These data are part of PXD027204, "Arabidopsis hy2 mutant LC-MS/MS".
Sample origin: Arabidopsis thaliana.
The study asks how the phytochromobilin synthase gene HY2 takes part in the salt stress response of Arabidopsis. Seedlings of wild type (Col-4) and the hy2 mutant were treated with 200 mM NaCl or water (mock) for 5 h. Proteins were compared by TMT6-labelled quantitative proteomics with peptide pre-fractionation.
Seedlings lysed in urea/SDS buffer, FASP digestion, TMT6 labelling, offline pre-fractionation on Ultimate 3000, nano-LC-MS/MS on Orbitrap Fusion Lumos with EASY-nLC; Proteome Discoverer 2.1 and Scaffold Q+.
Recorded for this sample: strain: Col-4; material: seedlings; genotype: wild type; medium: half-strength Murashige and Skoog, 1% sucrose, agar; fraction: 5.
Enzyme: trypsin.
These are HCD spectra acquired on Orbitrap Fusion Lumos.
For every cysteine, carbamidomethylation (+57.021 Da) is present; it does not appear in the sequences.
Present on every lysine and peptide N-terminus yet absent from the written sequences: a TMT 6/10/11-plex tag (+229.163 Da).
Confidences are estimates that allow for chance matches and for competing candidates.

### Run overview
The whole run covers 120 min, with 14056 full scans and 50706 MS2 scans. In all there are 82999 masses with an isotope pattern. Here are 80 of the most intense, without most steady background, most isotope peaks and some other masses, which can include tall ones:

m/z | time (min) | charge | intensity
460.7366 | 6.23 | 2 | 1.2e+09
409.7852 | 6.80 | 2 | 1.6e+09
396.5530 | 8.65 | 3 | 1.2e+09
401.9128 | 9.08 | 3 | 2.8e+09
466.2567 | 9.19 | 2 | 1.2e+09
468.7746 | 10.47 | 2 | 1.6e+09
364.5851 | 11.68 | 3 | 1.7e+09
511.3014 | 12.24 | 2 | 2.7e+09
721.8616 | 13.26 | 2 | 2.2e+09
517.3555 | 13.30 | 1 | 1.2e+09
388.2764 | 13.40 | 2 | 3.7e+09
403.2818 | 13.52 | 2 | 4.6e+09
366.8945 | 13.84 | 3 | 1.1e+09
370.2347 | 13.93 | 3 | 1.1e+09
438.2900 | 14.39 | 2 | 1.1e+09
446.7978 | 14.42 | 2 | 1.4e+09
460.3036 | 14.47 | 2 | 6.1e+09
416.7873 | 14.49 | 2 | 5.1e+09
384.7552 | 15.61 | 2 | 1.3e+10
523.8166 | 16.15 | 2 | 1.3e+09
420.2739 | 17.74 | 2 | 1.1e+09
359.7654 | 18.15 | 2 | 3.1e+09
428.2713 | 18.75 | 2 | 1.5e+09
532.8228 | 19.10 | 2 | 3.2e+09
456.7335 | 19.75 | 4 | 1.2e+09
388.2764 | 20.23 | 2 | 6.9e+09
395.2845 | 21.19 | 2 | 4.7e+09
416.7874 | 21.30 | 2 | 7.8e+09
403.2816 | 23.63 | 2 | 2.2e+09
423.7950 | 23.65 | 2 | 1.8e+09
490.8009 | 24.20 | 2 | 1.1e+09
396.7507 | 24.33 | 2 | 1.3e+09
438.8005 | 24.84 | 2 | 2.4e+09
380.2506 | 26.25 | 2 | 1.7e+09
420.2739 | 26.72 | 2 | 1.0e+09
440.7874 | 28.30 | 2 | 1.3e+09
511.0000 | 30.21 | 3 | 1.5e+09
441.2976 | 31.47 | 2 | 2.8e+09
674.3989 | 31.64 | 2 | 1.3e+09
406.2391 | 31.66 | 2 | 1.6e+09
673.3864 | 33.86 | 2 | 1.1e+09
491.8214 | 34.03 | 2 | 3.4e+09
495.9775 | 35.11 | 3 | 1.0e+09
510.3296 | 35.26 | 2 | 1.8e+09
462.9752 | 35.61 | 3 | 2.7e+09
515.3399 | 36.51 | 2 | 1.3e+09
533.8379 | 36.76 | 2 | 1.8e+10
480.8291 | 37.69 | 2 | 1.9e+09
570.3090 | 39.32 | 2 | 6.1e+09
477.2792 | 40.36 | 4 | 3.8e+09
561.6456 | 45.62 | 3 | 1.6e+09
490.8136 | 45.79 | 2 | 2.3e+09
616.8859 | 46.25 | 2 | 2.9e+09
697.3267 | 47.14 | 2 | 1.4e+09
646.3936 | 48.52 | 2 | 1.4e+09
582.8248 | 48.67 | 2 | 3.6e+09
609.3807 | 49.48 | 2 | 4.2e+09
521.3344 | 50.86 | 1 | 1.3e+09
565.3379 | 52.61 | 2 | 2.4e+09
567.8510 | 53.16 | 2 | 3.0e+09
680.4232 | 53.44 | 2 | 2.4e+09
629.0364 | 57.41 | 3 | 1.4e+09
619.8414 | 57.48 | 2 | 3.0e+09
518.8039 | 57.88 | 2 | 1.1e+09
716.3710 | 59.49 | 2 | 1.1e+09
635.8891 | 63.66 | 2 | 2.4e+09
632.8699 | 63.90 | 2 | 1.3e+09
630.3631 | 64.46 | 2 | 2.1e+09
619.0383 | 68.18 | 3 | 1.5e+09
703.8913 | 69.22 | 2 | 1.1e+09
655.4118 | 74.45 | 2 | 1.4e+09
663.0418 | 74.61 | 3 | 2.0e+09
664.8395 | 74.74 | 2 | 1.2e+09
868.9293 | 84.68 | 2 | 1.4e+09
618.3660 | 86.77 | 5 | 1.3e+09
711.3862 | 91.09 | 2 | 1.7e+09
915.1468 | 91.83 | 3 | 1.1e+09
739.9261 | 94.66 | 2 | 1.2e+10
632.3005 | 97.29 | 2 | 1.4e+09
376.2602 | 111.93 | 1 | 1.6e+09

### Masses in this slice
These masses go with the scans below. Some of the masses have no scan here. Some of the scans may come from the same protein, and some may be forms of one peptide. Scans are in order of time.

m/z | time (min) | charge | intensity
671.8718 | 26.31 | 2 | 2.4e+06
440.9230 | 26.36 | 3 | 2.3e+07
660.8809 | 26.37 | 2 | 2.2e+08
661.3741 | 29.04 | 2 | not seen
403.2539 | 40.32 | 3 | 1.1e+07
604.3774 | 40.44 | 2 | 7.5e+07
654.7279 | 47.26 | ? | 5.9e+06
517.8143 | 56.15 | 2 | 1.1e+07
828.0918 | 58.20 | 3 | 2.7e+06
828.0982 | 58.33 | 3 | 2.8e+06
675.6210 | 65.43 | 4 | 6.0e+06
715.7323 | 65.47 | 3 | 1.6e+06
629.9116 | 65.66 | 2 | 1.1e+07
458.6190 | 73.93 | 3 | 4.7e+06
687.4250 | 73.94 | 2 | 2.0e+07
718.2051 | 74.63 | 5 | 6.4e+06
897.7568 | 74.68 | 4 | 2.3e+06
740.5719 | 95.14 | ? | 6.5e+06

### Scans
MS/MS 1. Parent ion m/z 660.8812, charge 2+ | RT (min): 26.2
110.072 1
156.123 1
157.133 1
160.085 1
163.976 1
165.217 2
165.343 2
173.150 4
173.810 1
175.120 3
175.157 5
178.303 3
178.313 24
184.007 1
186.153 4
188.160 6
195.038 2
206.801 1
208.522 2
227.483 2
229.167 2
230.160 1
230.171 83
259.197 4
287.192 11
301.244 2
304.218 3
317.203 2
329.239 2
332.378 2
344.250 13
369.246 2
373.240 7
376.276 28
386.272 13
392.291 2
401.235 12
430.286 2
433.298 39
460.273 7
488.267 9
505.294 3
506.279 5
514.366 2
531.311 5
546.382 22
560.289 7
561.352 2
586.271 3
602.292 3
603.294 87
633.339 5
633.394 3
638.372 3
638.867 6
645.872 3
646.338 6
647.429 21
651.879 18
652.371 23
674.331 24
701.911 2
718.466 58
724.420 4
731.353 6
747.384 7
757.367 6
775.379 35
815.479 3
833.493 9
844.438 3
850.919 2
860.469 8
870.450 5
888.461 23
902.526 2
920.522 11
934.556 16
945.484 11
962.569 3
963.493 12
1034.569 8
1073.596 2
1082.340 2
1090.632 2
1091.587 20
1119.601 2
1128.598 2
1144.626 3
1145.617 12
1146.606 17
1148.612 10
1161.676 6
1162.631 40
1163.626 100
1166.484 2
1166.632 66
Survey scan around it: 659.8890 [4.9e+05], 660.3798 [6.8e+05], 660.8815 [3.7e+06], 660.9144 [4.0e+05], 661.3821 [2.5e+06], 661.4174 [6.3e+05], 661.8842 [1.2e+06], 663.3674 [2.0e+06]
Fragment matches: [(376.276, "y1 +K"), (433.298, "y2 +G"), (546.382, "y3 +L"), (647.429, "y4 +T"), (718.466, "y5 +A"), (833.493, "y6 +D"), (920.522, "y7 +S"), (1034.569, "y8 +N"), (287.192, "b1 +G"), (401.235, "b2 +N"), (488.267, "b3 +S"), (603.294, "b4 +D"), (674.331, "b5 +A"), (775.379, "b6 +T"), (888.461, "b7 +L"), (945.484, "b8 +G"), (815.479, "y6-H2O"), (586.271, "b4-NH3"), (757.367, "b6-H2O"), (870.450, "b7-H2O"), (259.197, "a1"), (373.240, "a2"), (460.273, "a3"), (646.338, "a5"), (747.384, "a6"), (860.469, "a7"), (651.879, "parent-H2O^2+"), (652.371, "parent-NH3^2+"), (230.171, "intact tag")]
Top hit: GNSDATLGK
P(correct): 0.99
Source protein: Fructose-bisphosphate aldolase 5, cytosolic (FBA5, O65581)

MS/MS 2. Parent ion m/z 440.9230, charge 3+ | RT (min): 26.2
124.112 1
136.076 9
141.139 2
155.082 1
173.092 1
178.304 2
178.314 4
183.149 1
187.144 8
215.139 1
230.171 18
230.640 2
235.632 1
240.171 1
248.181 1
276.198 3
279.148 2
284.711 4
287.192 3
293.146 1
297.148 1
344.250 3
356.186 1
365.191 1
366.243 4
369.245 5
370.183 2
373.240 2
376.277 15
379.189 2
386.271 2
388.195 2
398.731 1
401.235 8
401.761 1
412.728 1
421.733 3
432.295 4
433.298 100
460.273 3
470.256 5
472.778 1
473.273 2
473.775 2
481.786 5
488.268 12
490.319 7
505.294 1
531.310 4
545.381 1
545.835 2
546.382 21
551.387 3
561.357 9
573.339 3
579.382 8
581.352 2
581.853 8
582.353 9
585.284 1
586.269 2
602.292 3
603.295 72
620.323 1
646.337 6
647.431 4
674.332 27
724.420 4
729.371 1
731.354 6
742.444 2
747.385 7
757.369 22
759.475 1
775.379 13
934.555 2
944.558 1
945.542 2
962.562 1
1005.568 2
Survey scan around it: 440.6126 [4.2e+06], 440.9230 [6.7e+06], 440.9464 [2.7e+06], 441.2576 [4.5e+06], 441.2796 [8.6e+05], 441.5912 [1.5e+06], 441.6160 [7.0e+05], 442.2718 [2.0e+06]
Same neutral mass as scan 1, at another charge and at about the same time. The peaks in common include that scan's b3, b4, b5, b6, y1, y2, y3 and y4.
Fragment matches: [(376.277, "y1 +K"), (433.298, "y2 +G"), (546.382, "y3 +L"), (647.431, "y4 +T"), (287.192, "b1 +G"), (401.235, "b2 +N"), (488.268, "b3 +S"), (603.295, "b4 +D"), (674.332, "b5 +A"), (775.379, "b6 +T"), (470.256, "b3-H2O"), (585.284, "b4-H2O"), (586.269, "b4-NH3"), (757.369, "b6-H2O"), (373.240, "a2"), (460.273, "a3"), (646.337, "a5"), (747.385, "a6"), (155.082, "internal AT-H2O"), (173.092, "internal AT"), (187.144, "internal TL-CO"), (215.139, "internal TL"), (230.171, "intact tag")]
Top hit: GNSDATLGK
P(correct): 0.99
Source protein: Fructose-bisphosphate aldolase 5, cytosolic (FBA5, O65581)
Probable co-eluting peptide: RPIYANK [z=3] - y2 490.319, y3 561.357, y4 724.420, b4 759.475, y6 934.555, b6 944.558

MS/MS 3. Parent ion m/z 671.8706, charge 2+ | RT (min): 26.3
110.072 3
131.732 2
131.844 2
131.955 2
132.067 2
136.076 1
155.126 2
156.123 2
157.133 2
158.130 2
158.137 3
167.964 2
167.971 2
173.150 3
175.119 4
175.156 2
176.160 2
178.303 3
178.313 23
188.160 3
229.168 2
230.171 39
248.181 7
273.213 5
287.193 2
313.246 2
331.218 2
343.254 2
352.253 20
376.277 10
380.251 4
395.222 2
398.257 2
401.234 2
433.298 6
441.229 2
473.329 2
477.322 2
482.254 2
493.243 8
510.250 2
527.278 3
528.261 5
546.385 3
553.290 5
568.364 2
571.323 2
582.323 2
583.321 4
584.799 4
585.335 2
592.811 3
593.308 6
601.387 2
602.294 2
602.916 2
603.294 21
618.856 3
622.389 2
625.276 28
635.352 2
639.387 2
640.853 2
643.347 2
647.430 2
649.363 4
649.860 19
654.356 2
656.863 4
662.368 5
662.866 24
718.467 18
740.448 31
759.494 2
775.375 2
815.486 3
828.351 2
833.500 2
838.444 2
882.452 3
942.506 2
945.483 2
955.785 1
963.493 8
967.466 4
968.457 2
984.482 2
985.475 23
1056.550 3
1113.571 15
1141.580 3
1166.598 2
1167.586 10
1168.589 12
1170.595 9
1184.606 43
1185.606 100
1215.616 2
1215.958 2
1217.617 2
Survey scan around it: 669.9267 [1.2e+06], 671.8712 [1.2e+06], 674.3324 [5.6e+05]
Fragment matches: none made
Top hit: none found

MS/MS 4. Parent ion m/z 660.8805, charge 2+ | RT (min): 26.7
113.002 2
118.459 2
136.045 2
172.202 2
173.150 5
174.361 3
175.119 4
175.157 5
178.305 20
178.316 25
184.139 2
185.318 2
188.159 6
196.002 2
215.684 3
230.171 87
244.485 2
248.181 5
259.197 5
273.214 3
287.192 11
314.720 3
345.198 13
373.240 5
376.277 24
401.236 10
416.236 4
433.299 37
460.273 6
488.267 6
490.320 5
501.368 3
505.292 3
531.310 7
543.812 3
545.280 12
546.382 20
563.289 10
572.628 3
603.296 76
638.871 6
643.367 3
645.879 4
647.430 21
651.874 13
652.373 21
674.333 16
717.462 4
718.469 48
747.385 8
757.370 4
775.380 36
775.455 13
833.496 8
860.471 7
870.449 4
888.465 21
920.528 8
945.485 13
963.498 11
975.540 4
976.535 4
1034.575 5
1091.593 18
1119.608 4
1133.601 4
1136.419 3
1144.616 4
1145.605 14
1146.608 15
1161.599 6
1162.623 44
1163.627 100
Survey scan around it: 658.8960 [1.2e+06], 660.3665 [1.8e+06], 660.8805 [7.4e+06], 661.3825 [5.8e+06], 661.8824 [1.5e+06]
The same neutral mass as scan 2, at another charge and at about the same time. Recurring here: scan 2's b3, b4, b5, b6, y1, y2, y3 and y4.
Fragment matches: [(376.277, "y1 +K"), (433.299, "y2 +G"), (546.382, "y3 +L"), (647.430, "y4 +T"), (718.469, "y5 +A"), (833.496, "y6 +D"), (920.528, "y7 +S"), (1034.575, "y8 +N"), (287.192, "b1 +G"), (401.236, "b2 +N"), (488.267, "b3 +S"), (603.296, "b4 +D"), (674.333, "b5 +A"), (775.380, "b6 +T"), (888.465, "b7 +L"), (945.485, "b8 +G"), (757.370, "b6-H2O"), (870.449, "b7-H2O"), (259.197, "a1"), (373.240, "a2"), (460.273, "a3"), (747.385, "a6"), (860.471, "a7"), (651.874, "parent-H2O^2+"), (652.373, "parent-NH3^2+"), (230.171, "intact tag")]
Top hit: GNSDATLGK
P(correct): 0.99
Source protein: Fructose-bisphosphate aldolase 5, cytosolic (FBA5, O65581)

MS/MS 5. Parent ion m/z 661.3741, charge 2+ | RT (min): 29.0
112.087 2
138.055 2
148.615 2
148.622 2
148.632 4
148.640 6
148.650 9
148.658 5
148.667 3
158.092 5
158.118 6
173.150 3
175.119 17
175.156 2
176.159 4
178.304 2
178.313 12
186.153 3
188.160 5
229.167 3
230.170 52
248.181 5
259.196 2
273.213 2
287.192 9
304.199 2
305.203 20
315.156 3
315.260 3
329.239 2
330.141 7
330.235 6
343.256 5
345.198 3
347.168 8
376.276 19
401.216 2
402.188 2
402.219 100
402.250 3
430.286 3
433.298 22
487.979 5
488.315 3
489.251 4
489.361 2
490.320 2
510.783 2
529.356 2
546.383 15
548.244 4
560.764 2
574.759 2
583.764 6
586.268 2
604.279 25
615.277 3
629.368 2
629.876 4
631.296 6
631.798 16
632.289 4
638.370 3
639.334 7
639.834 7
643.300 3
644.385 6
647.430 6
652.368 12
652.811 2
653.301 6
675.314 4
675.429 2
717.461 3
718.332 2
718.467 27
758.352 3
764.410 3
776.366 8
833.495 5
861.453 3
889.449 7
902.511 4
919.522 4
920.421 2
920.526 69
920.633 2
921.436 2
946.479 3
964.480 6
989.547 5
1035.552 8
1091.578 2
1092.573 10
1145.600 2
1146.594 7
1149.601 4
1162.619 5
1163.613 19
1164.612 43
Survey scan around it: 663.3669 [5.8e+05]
Relative to scan 1, the neutral mass is about 0.99 Da heavier. The peaks in common include that scan's b1, y1, y2, y3, y4, y5, y6 and y7. Moved by the same mass: scan 1's b2 to 402.219, b3 to 489.251, b4 to 604.279, b5 to 675.314, b6 to 776.366.
Fragment matches: [(376.276, "y1 +K"), (433.298, "y2 +G"), (546.383, "y3 +L"), (647.430, "y4 +T"), (718.467, "y5 +A"), (833.495, "y6 +D"), (920.526, "y7 +S"), (1035.552, "y8 +N[+0.9840]"), (287.192, "b1 +G"), (402.219, "b2 +N[+0.9840]"), (489.251, "b3 +S"), (604.279, "b4 +D"), (675.314, "b5 +A"), (776.366, "b6 +T"), (889.449, "b7 +L"), (529.356, "y3-NH3"), (902.511, "y7-H2O"), (586.268, "b4-H2O"), (758.352, "b6-H2O"), (259.196, "a1"), (861.453, "a7"), (652.368, "parent-H2O^2+"), (230.170, "intact tag")]
Top hit: GN[+0.9840]SDATLGK
P(correct): 0.99
Source protein: Fructose-bisphosphate aldolase 5, cytosolic (FBA5, O65581)

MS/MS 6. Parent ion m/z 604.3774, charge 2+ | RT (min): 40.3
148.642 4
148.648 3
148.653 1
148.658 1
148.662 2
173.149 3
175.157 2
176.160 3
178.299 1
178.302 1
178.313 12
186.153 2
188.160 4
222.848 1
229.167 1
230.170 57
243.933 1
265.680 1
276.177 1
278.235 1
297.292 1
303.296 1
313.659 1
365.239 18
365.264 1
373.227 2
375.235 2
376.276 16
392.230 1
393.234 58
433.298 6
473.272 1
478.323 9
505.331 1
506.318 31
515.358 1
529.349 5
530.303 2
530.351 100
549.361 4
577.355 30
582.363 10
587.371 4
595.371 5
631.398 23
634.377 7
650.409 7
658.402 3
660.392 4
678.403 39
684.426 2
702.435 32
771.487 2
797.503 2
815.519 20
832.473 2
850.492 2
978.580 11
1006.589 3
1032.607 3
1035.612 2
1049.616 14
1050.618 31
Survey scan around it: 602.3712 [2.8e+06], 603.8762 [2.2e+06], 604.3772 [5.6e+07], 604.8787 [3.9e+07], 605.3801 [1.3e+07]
Fragment matches: [(376.276, "y1 +K"), (433.298, "y2 +G"), (530.351, "y3 +P"), (631.398, "y4 +T"), (702.435, "y5 +A"), (815.519, "y6 +I"), (393.234, "b1 +Y"), (506.318, "b2 +I"), (577.355, "b3 +A"), (678.403, "b4 +T"), (832.473, "b6 +PG"), (684.426, "y5-H2O"), (797.503, "y6-H2O"), (660.392, "b4-H2O"), (365.239, "a1"), (478.323, "a2"), (549.361, "a3"), (650.409, "a4"), (595.371, "parent-H2O^2+"), (230.170, "intact tag")]
Top hit: YIATPGK
P(correct): 0.99
Source protein: Fructose-bisphosphate aldolase 5, cytosolic (FBA5, O65581)

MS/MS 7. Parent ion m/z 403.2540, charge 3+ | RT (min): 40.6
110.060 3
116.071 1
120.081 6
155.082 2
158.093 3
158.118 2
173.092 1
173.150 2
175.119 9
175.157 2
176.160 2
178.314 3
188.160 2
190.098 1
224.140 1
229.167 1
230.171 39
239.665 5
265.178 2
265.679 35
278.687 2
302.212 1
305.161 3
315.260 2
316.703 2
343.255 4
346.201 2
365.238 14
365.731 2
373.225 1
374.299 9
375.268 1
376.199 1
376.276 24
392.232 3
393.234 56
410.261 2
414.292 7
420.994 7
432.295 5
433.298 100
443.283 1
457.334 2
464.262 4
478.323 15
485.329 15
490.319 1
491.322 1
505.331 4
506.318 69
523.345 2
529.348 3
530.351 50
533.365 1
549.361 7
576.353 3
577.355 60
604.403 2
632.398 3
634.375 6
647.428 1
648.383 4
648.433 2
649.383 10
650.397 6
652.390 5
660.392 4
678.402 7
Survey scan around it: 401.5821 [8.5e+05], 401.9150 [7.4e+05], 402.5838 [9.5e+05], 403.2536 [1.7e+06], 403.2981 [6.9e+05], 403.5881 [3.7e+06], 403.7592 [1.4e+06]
The same neutral mass as scan 6, in a different charge state and at about the same time. The peaks in common include scan 6's b1, b2, b3, b4, y1, y2 and y3.
Fragment matches: [(376.276, "y1 +K"), (433.298, "y2 +G"), (530.351, "y3 +P"), (265.679, "y3^2+"), (393.234, "b1 +Y"), (506.318, "b2 +I"), (577.355, "b3 +A"), (678.402, "b4 +T"), (660.392, "b4-H2O"), (365.238, "a1"), (478.323, "a2"), (549.361, "a3"), (155.082, "internal PG"), (173.092, "internal AT"), (230.171, "intact tag")]
Top hit: YIATPGK
P(correct): 0.99
Source protein: Fructose-bisphosphate aldolase 5, cytosolic (FBA5, O65581)

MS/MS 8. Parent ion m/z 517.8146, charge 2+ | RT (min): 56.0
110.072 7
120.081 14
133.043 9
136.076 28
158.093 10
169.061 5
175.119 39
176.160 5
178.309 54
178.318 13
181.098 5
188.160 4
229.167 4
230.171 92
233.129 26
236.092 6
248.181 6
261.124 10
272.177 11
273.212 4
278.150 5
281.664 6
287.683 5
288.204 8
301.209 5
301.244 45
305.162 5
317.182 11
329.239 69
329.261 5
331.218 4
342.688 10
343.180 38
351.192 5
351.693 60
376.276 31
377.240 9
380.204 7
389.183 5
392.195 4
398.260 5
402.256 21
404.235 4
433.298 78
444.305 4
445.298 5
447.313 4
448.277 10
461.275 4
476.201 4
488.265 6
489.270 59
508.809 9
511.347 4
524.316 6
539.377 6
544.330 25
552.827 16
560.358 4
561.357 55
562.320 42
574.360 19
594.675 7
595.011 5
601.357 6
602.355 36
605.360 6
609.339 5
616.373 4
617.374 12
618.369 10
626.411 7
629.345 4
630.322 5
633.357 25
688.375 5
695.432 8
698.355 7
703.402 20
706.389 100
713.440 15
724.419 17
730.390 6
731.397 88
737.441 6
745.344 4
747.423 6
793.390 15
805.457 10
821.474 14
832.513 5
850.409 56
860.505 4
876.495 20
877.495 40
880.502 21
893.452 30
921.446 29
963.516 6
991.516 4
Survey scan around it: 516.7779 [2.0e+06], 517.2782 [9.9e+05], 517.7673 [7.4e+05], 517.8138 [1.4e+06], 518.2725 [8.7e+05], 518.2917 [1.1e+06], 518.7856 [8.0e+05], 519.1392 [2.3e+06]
Fragment matches: [(175.119, "y1 +R"), (609.339, "y5"), (706.389, "y6 +P"), (329.239, "b1 +V"), (539.377, "b3 +PL"), (626.411, "b4 +S"), (713.440, "b5 +S"), (860.505, "b6 +F"), (158.093, "y1-NH3"), (305.162, "y2-NH3"), (392.195, "y3-NH3"), (688.375, "y6-H2O"), (695.432, "b5-H2O"), (301.244, "a1"), (832.513, "a6"), (508.809, "parent-H2O^2+"), (120.081, "imm F"), (230.171, "intact tag")]
Top hit: VPLSSFR
P(correct): 0.95
Source protein: DNA gyrase subunit A, chloroplastic/mitochondrial (GYRA, Q9CAF6)
Probable co-eluting peptide: VCIEPYQGK [z=3] - y1 376.276, y2 433.298, b2 489.270, y3 561.357, b3 602.355, y4 724.419, b4 731.397, y5 821.474, b6 991.516

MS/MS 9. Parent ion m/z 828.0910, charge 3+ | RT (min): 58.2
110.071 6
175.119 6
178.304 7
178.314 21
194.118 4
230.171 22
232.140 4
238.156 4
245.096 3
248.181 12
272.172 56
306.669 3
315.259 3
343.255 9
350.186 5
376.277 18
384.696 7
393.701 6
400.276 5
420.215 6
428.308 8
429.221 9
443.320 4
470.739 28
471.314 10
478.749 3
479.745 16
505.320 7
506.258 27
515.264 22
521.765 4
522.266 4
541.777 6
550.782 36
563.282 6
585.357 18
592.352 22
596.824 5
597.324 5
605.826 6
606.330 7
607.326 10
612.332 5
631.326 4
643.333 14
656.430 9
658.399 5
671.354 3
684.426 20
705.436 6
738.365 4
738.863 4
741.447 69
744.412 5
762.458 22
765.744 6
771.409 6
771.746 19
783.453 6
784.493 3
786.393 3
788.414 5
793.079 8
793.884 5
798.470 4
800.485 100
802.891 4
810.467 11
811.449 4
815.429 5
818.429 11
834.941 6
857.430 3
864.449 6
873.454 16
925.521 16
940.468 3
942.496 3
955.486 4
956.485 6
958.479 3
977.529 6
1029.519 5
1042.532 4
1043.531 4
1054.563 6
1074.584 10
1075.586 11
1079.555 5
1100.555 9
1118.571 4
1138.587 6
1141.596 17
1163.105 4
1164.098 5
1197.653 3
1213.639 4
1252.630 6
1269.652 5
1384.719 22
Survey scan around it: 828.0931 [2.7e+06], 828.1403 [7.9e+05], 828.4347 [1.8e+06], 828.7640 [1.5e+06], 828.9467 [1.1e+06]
Fragment matches: [(376.277, "y1 +K"), (505.320, "y2 +E"), (592.352, "y3 +S"), (705.436, "y4 +L"), (762.458, "y5 +G"), (925.521, "y6 +Y"), (1054.563, "y7 +E"), (1141.596, "y8 +S"), (1269.652, "y9 +Q"), (612.332, "b4"), (306.669, "b4^2+"), (350.186, "b5^2+ +S"), (786.393, "b6 +S"), (393.701, "b6^2+"), (857.430, "b7 +A"), (429.221, "b7^2+"), (958.479, "b8 +T"), (479.745, "b8^2+"), (1029.519, "b9 +A"), (515.264, "b9^2+"), (1100.555, "b10 +A"), (550.782, "b10^2+"), (1213.639, "b11 +L"), (607.326, "b11^2+"), (671.354, "b12^2+ +Q"), (1252.630, "y9-NH3"), (384.696, "b6-H2O^2+"), (420.215, "b7-H2O^2+"), (940.468, "b8-H2O"), (470.739, "b8-H2O^2+"), (506.258, "b9-H2O^2+"), (541.777, "b10-H2O^2+"), (110.071, "imm H"), (230.171, "intact tag")]
Top hit: ASSHSSATAALQSEYGLSEK
P(correct): 0.90
Source protein: DNA gyrase subunit A, chloroplastic/mitochondrial (GYRA, Q9CAF6)

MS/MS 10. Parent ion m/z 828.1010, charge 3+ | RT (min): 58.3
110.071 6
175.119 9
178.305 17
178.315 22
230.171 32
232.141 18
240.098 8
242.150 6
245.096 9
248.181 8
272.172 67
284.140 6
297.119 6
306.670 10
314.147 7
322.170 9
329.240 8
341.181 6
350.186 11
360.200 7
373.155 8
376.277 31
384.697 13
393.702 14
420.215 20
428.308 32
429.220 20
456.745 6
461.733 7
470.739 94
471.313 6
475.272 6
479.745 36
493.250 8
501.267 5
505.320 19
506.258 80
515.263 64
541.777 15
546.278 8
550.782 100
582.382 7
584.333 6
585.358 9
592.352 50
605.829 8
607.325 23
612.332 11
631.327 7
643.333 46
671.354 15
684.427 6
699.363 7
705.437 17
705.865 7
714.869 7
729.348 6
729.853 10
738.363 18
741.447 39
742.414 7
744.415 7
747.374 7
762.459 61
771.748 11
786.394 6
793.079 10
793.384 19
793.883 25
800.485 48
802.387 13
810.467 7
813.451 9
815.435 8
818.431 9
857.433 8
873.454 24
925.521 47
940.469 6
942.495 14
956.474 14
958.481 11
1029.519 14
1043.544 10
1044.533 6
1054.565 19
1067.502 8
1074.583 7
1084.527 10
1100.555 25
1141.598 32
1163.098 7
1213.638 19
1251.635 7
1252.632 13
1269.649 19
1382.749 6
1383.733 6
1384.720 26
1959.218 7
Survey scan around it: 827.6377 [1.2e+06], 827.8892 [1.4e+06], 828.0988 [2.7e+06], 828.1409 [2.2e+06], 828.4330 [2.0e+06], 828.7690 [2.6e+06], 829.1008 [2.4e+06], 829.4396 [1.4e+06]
Same precursor as scan 9 and at about the same time. Shared peaks include scan 9's y2, y3, y4, y5, y6, y7, y8 and y9.
Fragment matches: [(376.277, "y1 +K"), (505.320, "y2 +E"), (592.352, "y3 +S"), (705.437, "y4 +L"), (762.459, "y5 +G"), (925.521, "y6 +Y"), (1054.565, "y7 +E"), (1141.598, "y8 +S"), (1269.649, "y9 +Q"), (1382.749, "y10 +L"), (475.272, "b3 +ASS"), (612.332, "b4 +H"), (306.670, "b4^2+"), (699.363, "b5 +S"), (350.186, "b5^2+"), (786.394, "b6 +S"), (393.702, "b6^2+"), (857.433, "b7 +A"), (429.220, "b7^2+"), (958.481, "b8 +T"), (479.745, "b8^2+"), (1029.519, "b9 +A"), (515.263, "b9^2+"), (1100.555, "b10 +A"), (550.782, "b10^2+"), (1213.638, "b11 +L"), (607.325, "b11^2+"), (671.354, "b12^2+ +Q"), (714.869, "b13^2+ +S"), (1251.635, "y9-H2O"), (1252.632, "y9-NH3"), (341.181, "b5-H2O^2+"), (384.697, "b6-H2O^2+"), (420.215, "b7-H2O^2+"), (940.469, "b8-H2O"), (470.739, "b8-H2O^2+"), (506.258, "b9-H2O^2+"), (541.777, "b10-H2O^2+"), (705.865, "b13-H2O^2+"), (584.333, "a4"), (242.150, "internal LQ"), (110.071, "imm H"), (230.171, "intact tag")]
Top hit: ASSHSSATAALQSEYGLSEK
P(correct): 0.99
Source protein: DNA gyrase subunit A, chloroplastic/mitochondrial (GYRA, Q9CAF6)

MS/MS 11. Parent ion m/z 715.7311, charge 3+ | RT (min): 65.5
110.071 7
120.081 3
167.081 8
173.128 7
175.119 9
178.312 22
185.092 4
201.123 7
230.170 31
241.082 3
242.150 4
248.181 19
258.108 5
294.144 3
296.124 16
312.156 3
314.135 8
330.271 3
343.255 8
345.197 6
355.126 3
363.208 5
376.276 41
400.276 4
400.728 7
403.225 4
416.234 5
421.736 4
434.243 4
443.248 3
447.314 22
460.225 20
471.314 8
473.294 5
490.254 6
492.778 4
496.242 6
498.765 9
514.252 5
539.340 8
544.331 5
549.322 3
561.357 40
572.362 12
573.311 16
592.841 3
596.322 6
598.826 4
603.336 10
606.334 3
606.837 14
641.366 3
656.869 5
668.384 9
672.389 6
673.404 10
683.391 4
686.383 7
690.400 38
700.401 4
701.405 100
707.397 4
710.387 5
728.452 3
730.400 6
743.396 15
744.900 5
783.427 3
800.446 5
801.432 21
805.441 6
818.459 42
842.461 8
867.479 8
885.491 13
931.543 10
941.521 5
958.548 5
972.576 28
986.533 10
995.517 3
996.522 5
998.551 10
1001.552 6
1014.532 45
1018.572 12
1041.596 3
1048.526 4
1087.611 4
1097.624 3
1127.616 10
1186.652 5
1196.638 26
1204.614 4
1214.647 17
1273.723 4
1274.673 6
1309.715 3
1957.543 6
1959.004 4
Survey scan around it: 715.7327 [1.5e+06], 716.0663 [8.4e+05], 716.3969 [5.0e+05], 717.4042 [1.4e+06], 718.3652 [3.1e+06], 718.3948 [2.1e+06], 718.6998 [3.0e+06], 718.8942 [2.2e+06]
Fragment matches: [(376.276, "y1 +K"), (447.314, "y2 +A"), (561.357, "y3 +N"), (690.400, "y4 +E"), (818.459, "y5 +Q"), (931.543, "y6 +I"), (1018.572, "y7 +S"), (343.255, "b1 +I"), (400.276, "b2 +G"), (471.314, "b3 +A"), (572.362, "b4 +T"), (701.405, "b5 +E"), (885.491, "b7 +PS"), (1014.532, "b8 +E"), (1127.616, "b9 +L"), (1214.647, "b10 +S"), (544.331, "y3-NH3"), (672.389, "y4-H2O"), (800.446, "y5-H2O"), (801.432, "y5-NH3"), (400.728, "y5-H2O^2+"), (1001.552, "y7-NH3"), (683.391, "b5-H2O"), (867.479, "b7-H2O"), (996.522, "b8-H2O"), (1196.638, "b10-H2O"), (1309.715, "b11-H2O"), (986.533, "a8"), (1186.652, "a10"), (167.081, "internal PS-H2O"), (173.128, "internal LS-CO"), (185.092, "internal PS"), (201.123, "internal LS"), (242.150, "internal IQ"), (258.108, "internal QE"), (296.124, "internal EPS-H2O"), (314.135, "internal EPS"), (443.248, "internal ELSI"), (514.252, "internal PSELS"), (230.170, "intact tag")]
Top hit: IGATEPSELSIQENAK
P(correct): 0.99
Source protein: Fructose-bisphosphate aldolase 5, cytosolic (FBA5, O65581)

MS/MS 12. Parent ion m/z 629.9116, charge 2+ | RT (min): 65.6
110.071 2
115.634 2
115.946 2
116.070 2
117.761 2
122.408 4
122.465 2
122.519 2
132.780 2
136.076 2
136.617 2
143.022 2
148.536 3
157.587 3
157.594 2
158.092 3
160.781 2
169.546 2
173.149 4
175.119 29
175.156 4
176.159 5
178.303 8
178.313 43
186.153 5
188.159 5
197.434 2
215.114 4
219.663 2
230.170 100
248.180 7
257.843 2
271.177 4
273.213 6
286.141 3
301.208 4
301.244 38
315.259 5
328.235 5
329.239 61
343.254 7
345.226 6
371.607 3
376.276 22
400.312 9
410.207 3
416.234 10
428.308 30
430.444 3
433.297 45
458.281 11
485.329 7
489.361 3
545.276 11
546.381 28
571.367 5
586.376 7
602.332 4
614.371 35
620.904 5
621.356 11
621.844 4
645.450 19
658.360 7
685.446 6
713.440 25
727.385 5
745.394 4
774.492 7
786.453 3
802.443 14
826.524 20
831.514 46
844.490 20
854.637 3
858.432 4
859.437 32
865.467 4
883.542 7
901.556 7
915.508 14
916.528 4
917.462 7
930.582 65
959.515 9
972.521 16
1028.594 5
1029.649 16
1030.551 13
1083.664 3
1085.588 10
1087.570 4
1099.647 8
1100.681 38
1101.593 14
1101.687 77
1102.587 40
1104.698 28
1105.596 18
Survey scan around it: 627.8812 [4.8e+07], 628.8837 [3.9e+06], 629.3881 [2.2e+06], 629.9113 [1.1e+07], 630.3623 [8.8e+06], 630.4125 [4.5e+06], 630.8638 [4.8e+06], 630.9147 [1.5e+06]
Fragment matches: [(376.276, "y1 +K"), (433.297, "y2 +G"), (546.381, "y3 +L"), (645.450, "y4 +V"), (774.492, "y5 +E"), (831.514, "y6 +G"), (930.582, "y7 +V"), (329.239, "b1 +V"), (428.308, "b2 +V"), (485.329, "b3 +G"), (614.371, "b4 +E"), (713.440, "b5 +V"), (826.524, "b6 +L"), (883.542, "b7 +G"), (301.244, "a1"), (400.312, "a2"), (586.376, "a4"), (685.446, "a5"), (620.904, "parent-H2O^2+"), (286.141, "internal VGE"), (230.170, "intact tag")]
Top hit: VVGEVLGK
P(correct): 0.99
Source protein: DNA gyrase subunit A, chloroplastic/mitochondrial (GYRA, Q9CAF6)
Probable co-eluting peptide: ADEISNIIR [z=2] - y1 175.119, b2 416.234, b3 545.276, b4 658.360, b5 745.394, y7 844.490, b6 859.437, y8 959.515, b7 972.521

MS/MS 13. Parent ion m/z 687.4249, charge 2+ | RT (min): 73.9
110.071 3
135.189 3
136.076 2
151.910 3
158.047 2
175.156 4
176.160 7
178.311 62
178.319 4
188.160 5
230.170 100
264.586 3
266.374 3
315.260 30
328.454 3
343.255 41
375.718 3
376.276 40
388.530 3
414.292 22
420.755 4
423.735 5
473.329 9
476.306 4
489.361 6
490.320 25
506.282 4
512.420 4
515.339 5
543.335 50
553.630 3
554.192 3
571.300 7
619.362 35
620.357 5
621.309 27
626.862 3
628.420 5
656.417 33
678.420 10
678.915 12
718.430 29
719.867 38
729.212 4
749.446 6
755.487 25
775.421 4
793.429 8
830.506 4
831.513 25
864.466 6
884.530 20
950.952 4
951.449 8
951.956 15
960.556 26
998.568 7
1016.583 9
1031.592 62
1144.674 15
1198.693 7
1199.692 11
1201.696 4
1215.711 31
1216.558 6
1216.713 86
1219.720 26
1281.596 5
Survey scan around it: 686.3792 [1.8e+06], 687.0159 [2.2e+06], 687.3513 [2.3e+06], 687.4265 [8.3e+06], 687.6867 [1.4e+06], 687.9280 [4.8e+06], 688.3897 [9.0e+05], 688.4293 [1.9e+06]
Fragment matches: [(376.276, "y1 +K"), (490.320, "y2 +N"), (619.362, "y3 +E"), (718.430, "y4 +V"), (831.513, "y5 +L"), (960.556, "y6 +E"), (1031.592, "y7 +A"), (343.255, "b1 +I"), (414.292, "b2 +A"), (543.335, "b3 +E"), (656.417, "b4 +L"), (755.487, "b5 +V"), (884.530, "b6 +E"), (998.568, "b7 +N"), (315.260, "a1"), (515.339, "a3"), (628.420, "a4"), (678.420, "parent-H2O^2+"), (678.915, "parent-NH3^2+"), (230.170, "intact tag")]
Top hit: IAELVENK
P(correct): 0.99
Source protein: DNA gyrase subunit A, chloroplastic/mitochondrial (GYRA, Q9CAF6)

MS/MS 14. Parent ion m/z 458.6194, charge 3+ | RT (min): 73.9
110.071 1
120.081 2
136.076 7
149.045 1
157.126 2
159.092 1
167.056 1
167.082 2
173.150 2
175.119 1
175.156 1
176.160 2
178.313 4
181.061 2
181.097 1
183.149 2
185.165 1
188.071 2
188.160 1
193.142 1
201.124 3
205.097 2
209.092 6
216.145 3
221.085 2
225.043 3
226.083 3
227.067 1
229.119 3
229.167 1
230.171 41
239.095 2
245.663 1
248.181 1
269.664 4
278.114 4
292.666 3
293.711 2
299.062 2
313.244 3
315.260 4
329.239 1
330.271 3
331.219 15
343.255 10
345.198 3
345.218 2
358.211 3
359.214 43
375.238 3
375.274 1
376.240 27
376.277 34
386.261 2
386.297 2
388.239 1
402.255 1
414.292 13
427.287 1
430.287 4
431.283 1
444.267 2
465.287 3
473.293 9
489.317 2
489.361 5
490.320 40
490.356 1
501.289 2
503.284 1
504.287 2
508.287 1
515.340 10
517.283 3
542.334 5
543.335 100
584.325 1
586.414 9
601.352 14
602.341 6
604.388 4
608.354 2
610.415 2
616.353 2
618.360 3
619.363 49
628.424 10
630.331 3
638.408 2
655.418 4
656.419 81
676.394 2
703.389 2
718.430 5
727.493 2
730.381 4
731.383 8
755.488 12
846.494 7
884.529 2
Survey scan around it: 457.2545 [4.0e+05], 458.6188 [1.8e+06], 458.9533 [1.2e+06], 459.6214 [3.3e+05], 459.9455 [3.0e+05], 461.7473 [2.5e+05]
Same neutral mass as scan 13, in a different charge state and at about the same time. Shared peaks include scan 13's b3, b4, b5, b6, y1, y2, y3 and y4.
Fragment matches: [(376.277, "y1 +K"), (490.320, "y2 +N"), (245.663, "y2^2+"), (619.363, "y3 +E"), (718.430, "y4 +V"), (343.255, "b1 +I"), (414.292, "b2 +A"), (543.335, "b3 +E"), (656.419, "b4 +L"), (755.488, "b5 +V"), (884.529, "b6 +E"), (473.293, "y2-NH3"), (601.352, "y3-H2O"), (602.341, "y3-NH3"), (638.408, "b4-H2O"), (315.260, "a1"), (386.297, "a2"), (515.340, "a3"), (628.424, "a4"), (727.493, "a5"), (201.124, "internal VE-CO"), (229.119, "internal VE"), (230.171, "intact tag")]
Top hit: IAELVENK
P(correct): 0.99
Source protein: DNA gyrase subunit A, chloroplastic/mitochondrial (GYRA, Q9CAF6)

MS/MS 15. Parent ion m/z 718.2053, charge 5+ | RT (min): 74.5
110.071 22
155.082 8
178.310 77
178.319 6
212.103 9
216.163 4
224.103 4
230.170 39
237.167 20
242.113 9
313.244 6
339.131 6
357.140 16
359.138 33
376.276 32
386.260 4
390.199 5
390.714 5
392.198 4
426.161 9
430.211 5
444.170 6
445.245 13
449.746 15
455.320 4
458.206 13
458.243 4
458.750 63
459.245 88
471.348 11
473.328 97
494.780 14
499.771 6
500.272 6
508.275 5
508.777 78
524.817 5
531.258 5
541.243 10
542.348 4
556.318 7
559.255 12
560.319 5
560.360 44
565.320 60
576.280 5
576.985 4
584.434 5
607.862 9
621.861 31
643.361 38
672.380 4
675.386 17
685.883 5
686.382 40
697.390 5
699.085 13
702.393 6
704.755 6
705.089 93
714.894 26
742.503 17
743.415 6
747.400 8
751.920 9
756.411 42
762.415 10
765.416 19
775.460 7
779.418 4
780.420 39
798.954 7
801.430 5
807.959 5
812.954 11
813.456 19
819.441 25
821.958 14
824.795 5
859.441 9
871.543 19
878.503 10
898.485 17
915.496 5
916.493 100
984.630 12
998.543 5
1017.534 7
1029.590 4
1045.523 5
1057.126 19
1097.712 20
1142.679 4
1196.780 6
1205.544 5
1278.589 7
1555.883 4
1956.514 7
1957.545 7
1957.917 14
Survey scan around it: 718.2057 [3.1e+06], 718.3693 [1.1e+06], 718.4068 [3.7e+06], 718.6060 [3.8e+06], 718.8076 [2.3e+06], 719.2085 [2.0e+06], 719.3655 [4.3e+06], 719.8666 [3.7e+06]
Fragment matches: [(376.276, "y1 +K"), (473.328, "y2 +P"), (237.167, "y2^2+"), (560.360, "y3 +S"), (675.386, "y4 +D"), (762.415, "y5 +S"), (819.441, "y6 +G"), (916.493, "y7 +P"), (458.750, "y7^2+"), (1017.534, "y8 +T"), (1029.590, "y15^2+"), (643.361, "b4"), (780.420, "b5 +H"), (390.714, "b5^2+"), (459.245, "b6^2+ +H"), (508.777, "b7^2+ +V"), (565.320, "b8^2+ +L"), (621.861, "b9^2+ +L"), (686.382, "b10^2+ +E"), (714.894, "b11^2+ +G"), (765.416, "b12^2+ +T"), (821.958, "b13^2+ +L"), (878.503, "b14^2+ +L"), (1057.126, "b15^2+ +K"), (705.089, "b15^3+"), (775.460, "b17^3+ +PN"), (455.320, "y2-H2O"), (542.348, "y3-H2O"), (801.430, "y6-H2O"), (898.485, "y7-H2O"), (449.746, "y7-H2O^2+"), (998.543, "b7-H2O"), (499.771, "b7-H2O^2+"), (556.318, "b8-H2O^2+"), (756.411, "b12-H2O^2+"), (812.954, "b13-H2O^2+"), (155.082, "internal PG"), (212.103, "internal PN"), (224.103, "internal PGS-H2O"), (242.113, "internal PGS"), (357.140, "internal PGSD"), (359.138, "internal PNM[+15.9949]"), (444.170, "internal PGSDS"), (458.206, "internal PNM[+15.9949]V"), (471.348, "internal LK"), (559.255, "internal PNM[+15.9949]VT"), (584.434, "internal LLK"), (110.071, "imm H"), (230.170, "intact tag"), (500.272, "b7-H2O^2+ iso1"), (813.456, "b13-H2O^2+ iso1")]
Top hit: ALNDHHVLLEGTLLKPNM[+15.9949]VTPGSDSPK
P(correct): 0.99
Source protein: Fructose-bisphosphate aldolase 5, cytosolic (FBA5, O65581)

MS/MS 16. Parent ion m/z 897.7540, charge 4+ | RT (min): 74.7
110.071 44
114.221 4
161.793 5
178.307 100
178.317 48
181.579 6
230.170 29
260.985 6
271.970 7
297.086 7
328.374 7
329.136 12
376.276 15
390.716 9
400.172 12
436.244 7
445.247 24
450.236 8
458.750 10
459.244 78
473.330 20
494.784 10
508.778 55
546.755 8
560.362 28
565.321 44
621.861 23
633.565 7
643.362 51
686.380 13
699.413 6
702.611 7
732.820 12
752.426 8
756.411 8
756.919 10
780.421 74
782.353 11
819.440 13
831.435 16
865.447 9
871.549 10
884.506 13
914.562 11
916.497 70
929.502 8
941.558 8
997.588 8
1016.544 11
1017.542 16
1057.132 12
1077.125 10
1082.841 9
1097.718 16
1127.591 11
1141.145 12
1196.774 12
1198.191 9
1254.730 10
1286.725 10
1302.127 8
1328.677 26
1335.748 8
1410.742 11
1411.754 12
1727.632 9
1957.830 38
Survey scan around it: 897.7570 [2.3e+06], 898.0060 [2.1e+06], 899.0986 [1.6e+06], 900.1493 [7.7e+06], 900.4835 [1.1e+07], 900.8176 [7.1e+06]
Fragment matches: [(376.276, "y1 +K"), (473.330, "y2 +P"), (560.362, "y3 +S"), (819.440, "y6 +GSD"), (916.497, "y7 +P"), (458.750, "y7^2+"), (1017.542, "y8 +T"), (643.362, "b4"), (780.421, "b5 +H"), (390.716, "b5^2+"), (459.244, "b6^2+ +H"), (1016.544, "b7 +V"), (508.778, "b7^2+"), (565.321, "b8^2+ +L"), (621.861, "b9^2+ +L"), (686.380, "b10^2+ +E"), (1057.132, "b15^2+"), (1410.742, "y12-CH4SO"), (450.236, "b6-H2O^2+"), (1411.754, "b11-NH3"), (756.411, "b12-H2O^2+"), (752.426, "a5"), (110.071, "imm H"), (230.170, "intact tag"), (756.919, "b12-H2O^2+ iso1")]
Top hit: ALNDHHVLLEGTLLKPNM[+15.9949]VTPGSDSPK selected as M+1
P(correct): 0.90
Source protein: Fructose-bisphosphate aldolase 5, cytosolic (FBA5, O65581)

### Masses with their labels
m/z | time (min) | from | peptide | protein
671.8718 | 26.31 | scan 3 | unknown | -
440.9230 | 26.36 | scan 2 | GNSDATLGK | FBA5
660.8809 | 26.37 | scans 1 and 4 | GNSDATLGK | FBA5
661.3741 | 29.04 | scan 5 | GN[+0.9840]SDATLGK | FBA5
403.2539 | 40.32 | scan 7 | YIATPGK | FBA5
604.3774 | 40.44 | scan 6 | YIATPGK | FBA5
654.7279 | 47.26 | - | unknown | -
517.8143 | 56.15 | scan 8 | VPLSSFR | GYRA
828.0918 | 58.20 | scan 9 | ASSHSSATAALQSEYGLSEK | GYRA
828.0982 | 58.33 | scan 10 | ASSHSSATAALQSEYGLSEK | GYRA
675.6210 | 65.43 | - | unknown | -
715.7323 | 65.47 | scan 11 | IGATEPSELSIQENAK | FBA5
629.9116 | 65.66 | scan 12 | VVGEVLGK | GYRA
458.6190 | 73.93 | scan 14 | IAELVENK | GYRA
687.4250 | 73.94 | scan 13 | IAELVENK | GYRA
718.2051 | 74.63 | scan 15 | ALNDHHVLLEGTLLKPNM[+15.9949]VTPGSDSPK | FBA5
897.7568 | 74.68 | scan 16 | ALNDHHVLLEGTLLKPNM[+15.9949]VTPGSDSPK selected as M+1 | FBA5
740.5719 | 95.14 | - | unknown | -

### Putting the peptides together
- Scans 1, 2, 4, 5, 6, 7, 11, 15 and 16: 4 peptides of Fructose-bisphosphate aldolase 5, cytosolic (FBA5, O65581). These scans cover residues 18-24, 149-164, 211-237 and 328-336 of its 358 residues.
- Scans 8, 9, 10, 12, 13 and 14: 4 peptides of DNA gyrase subunit A, chloroplastic/mitochondrial (GYRA, Q9CAF6). These scans cover residues 162-169, 372-379, 495-514 and 838-844 of its 950 residues.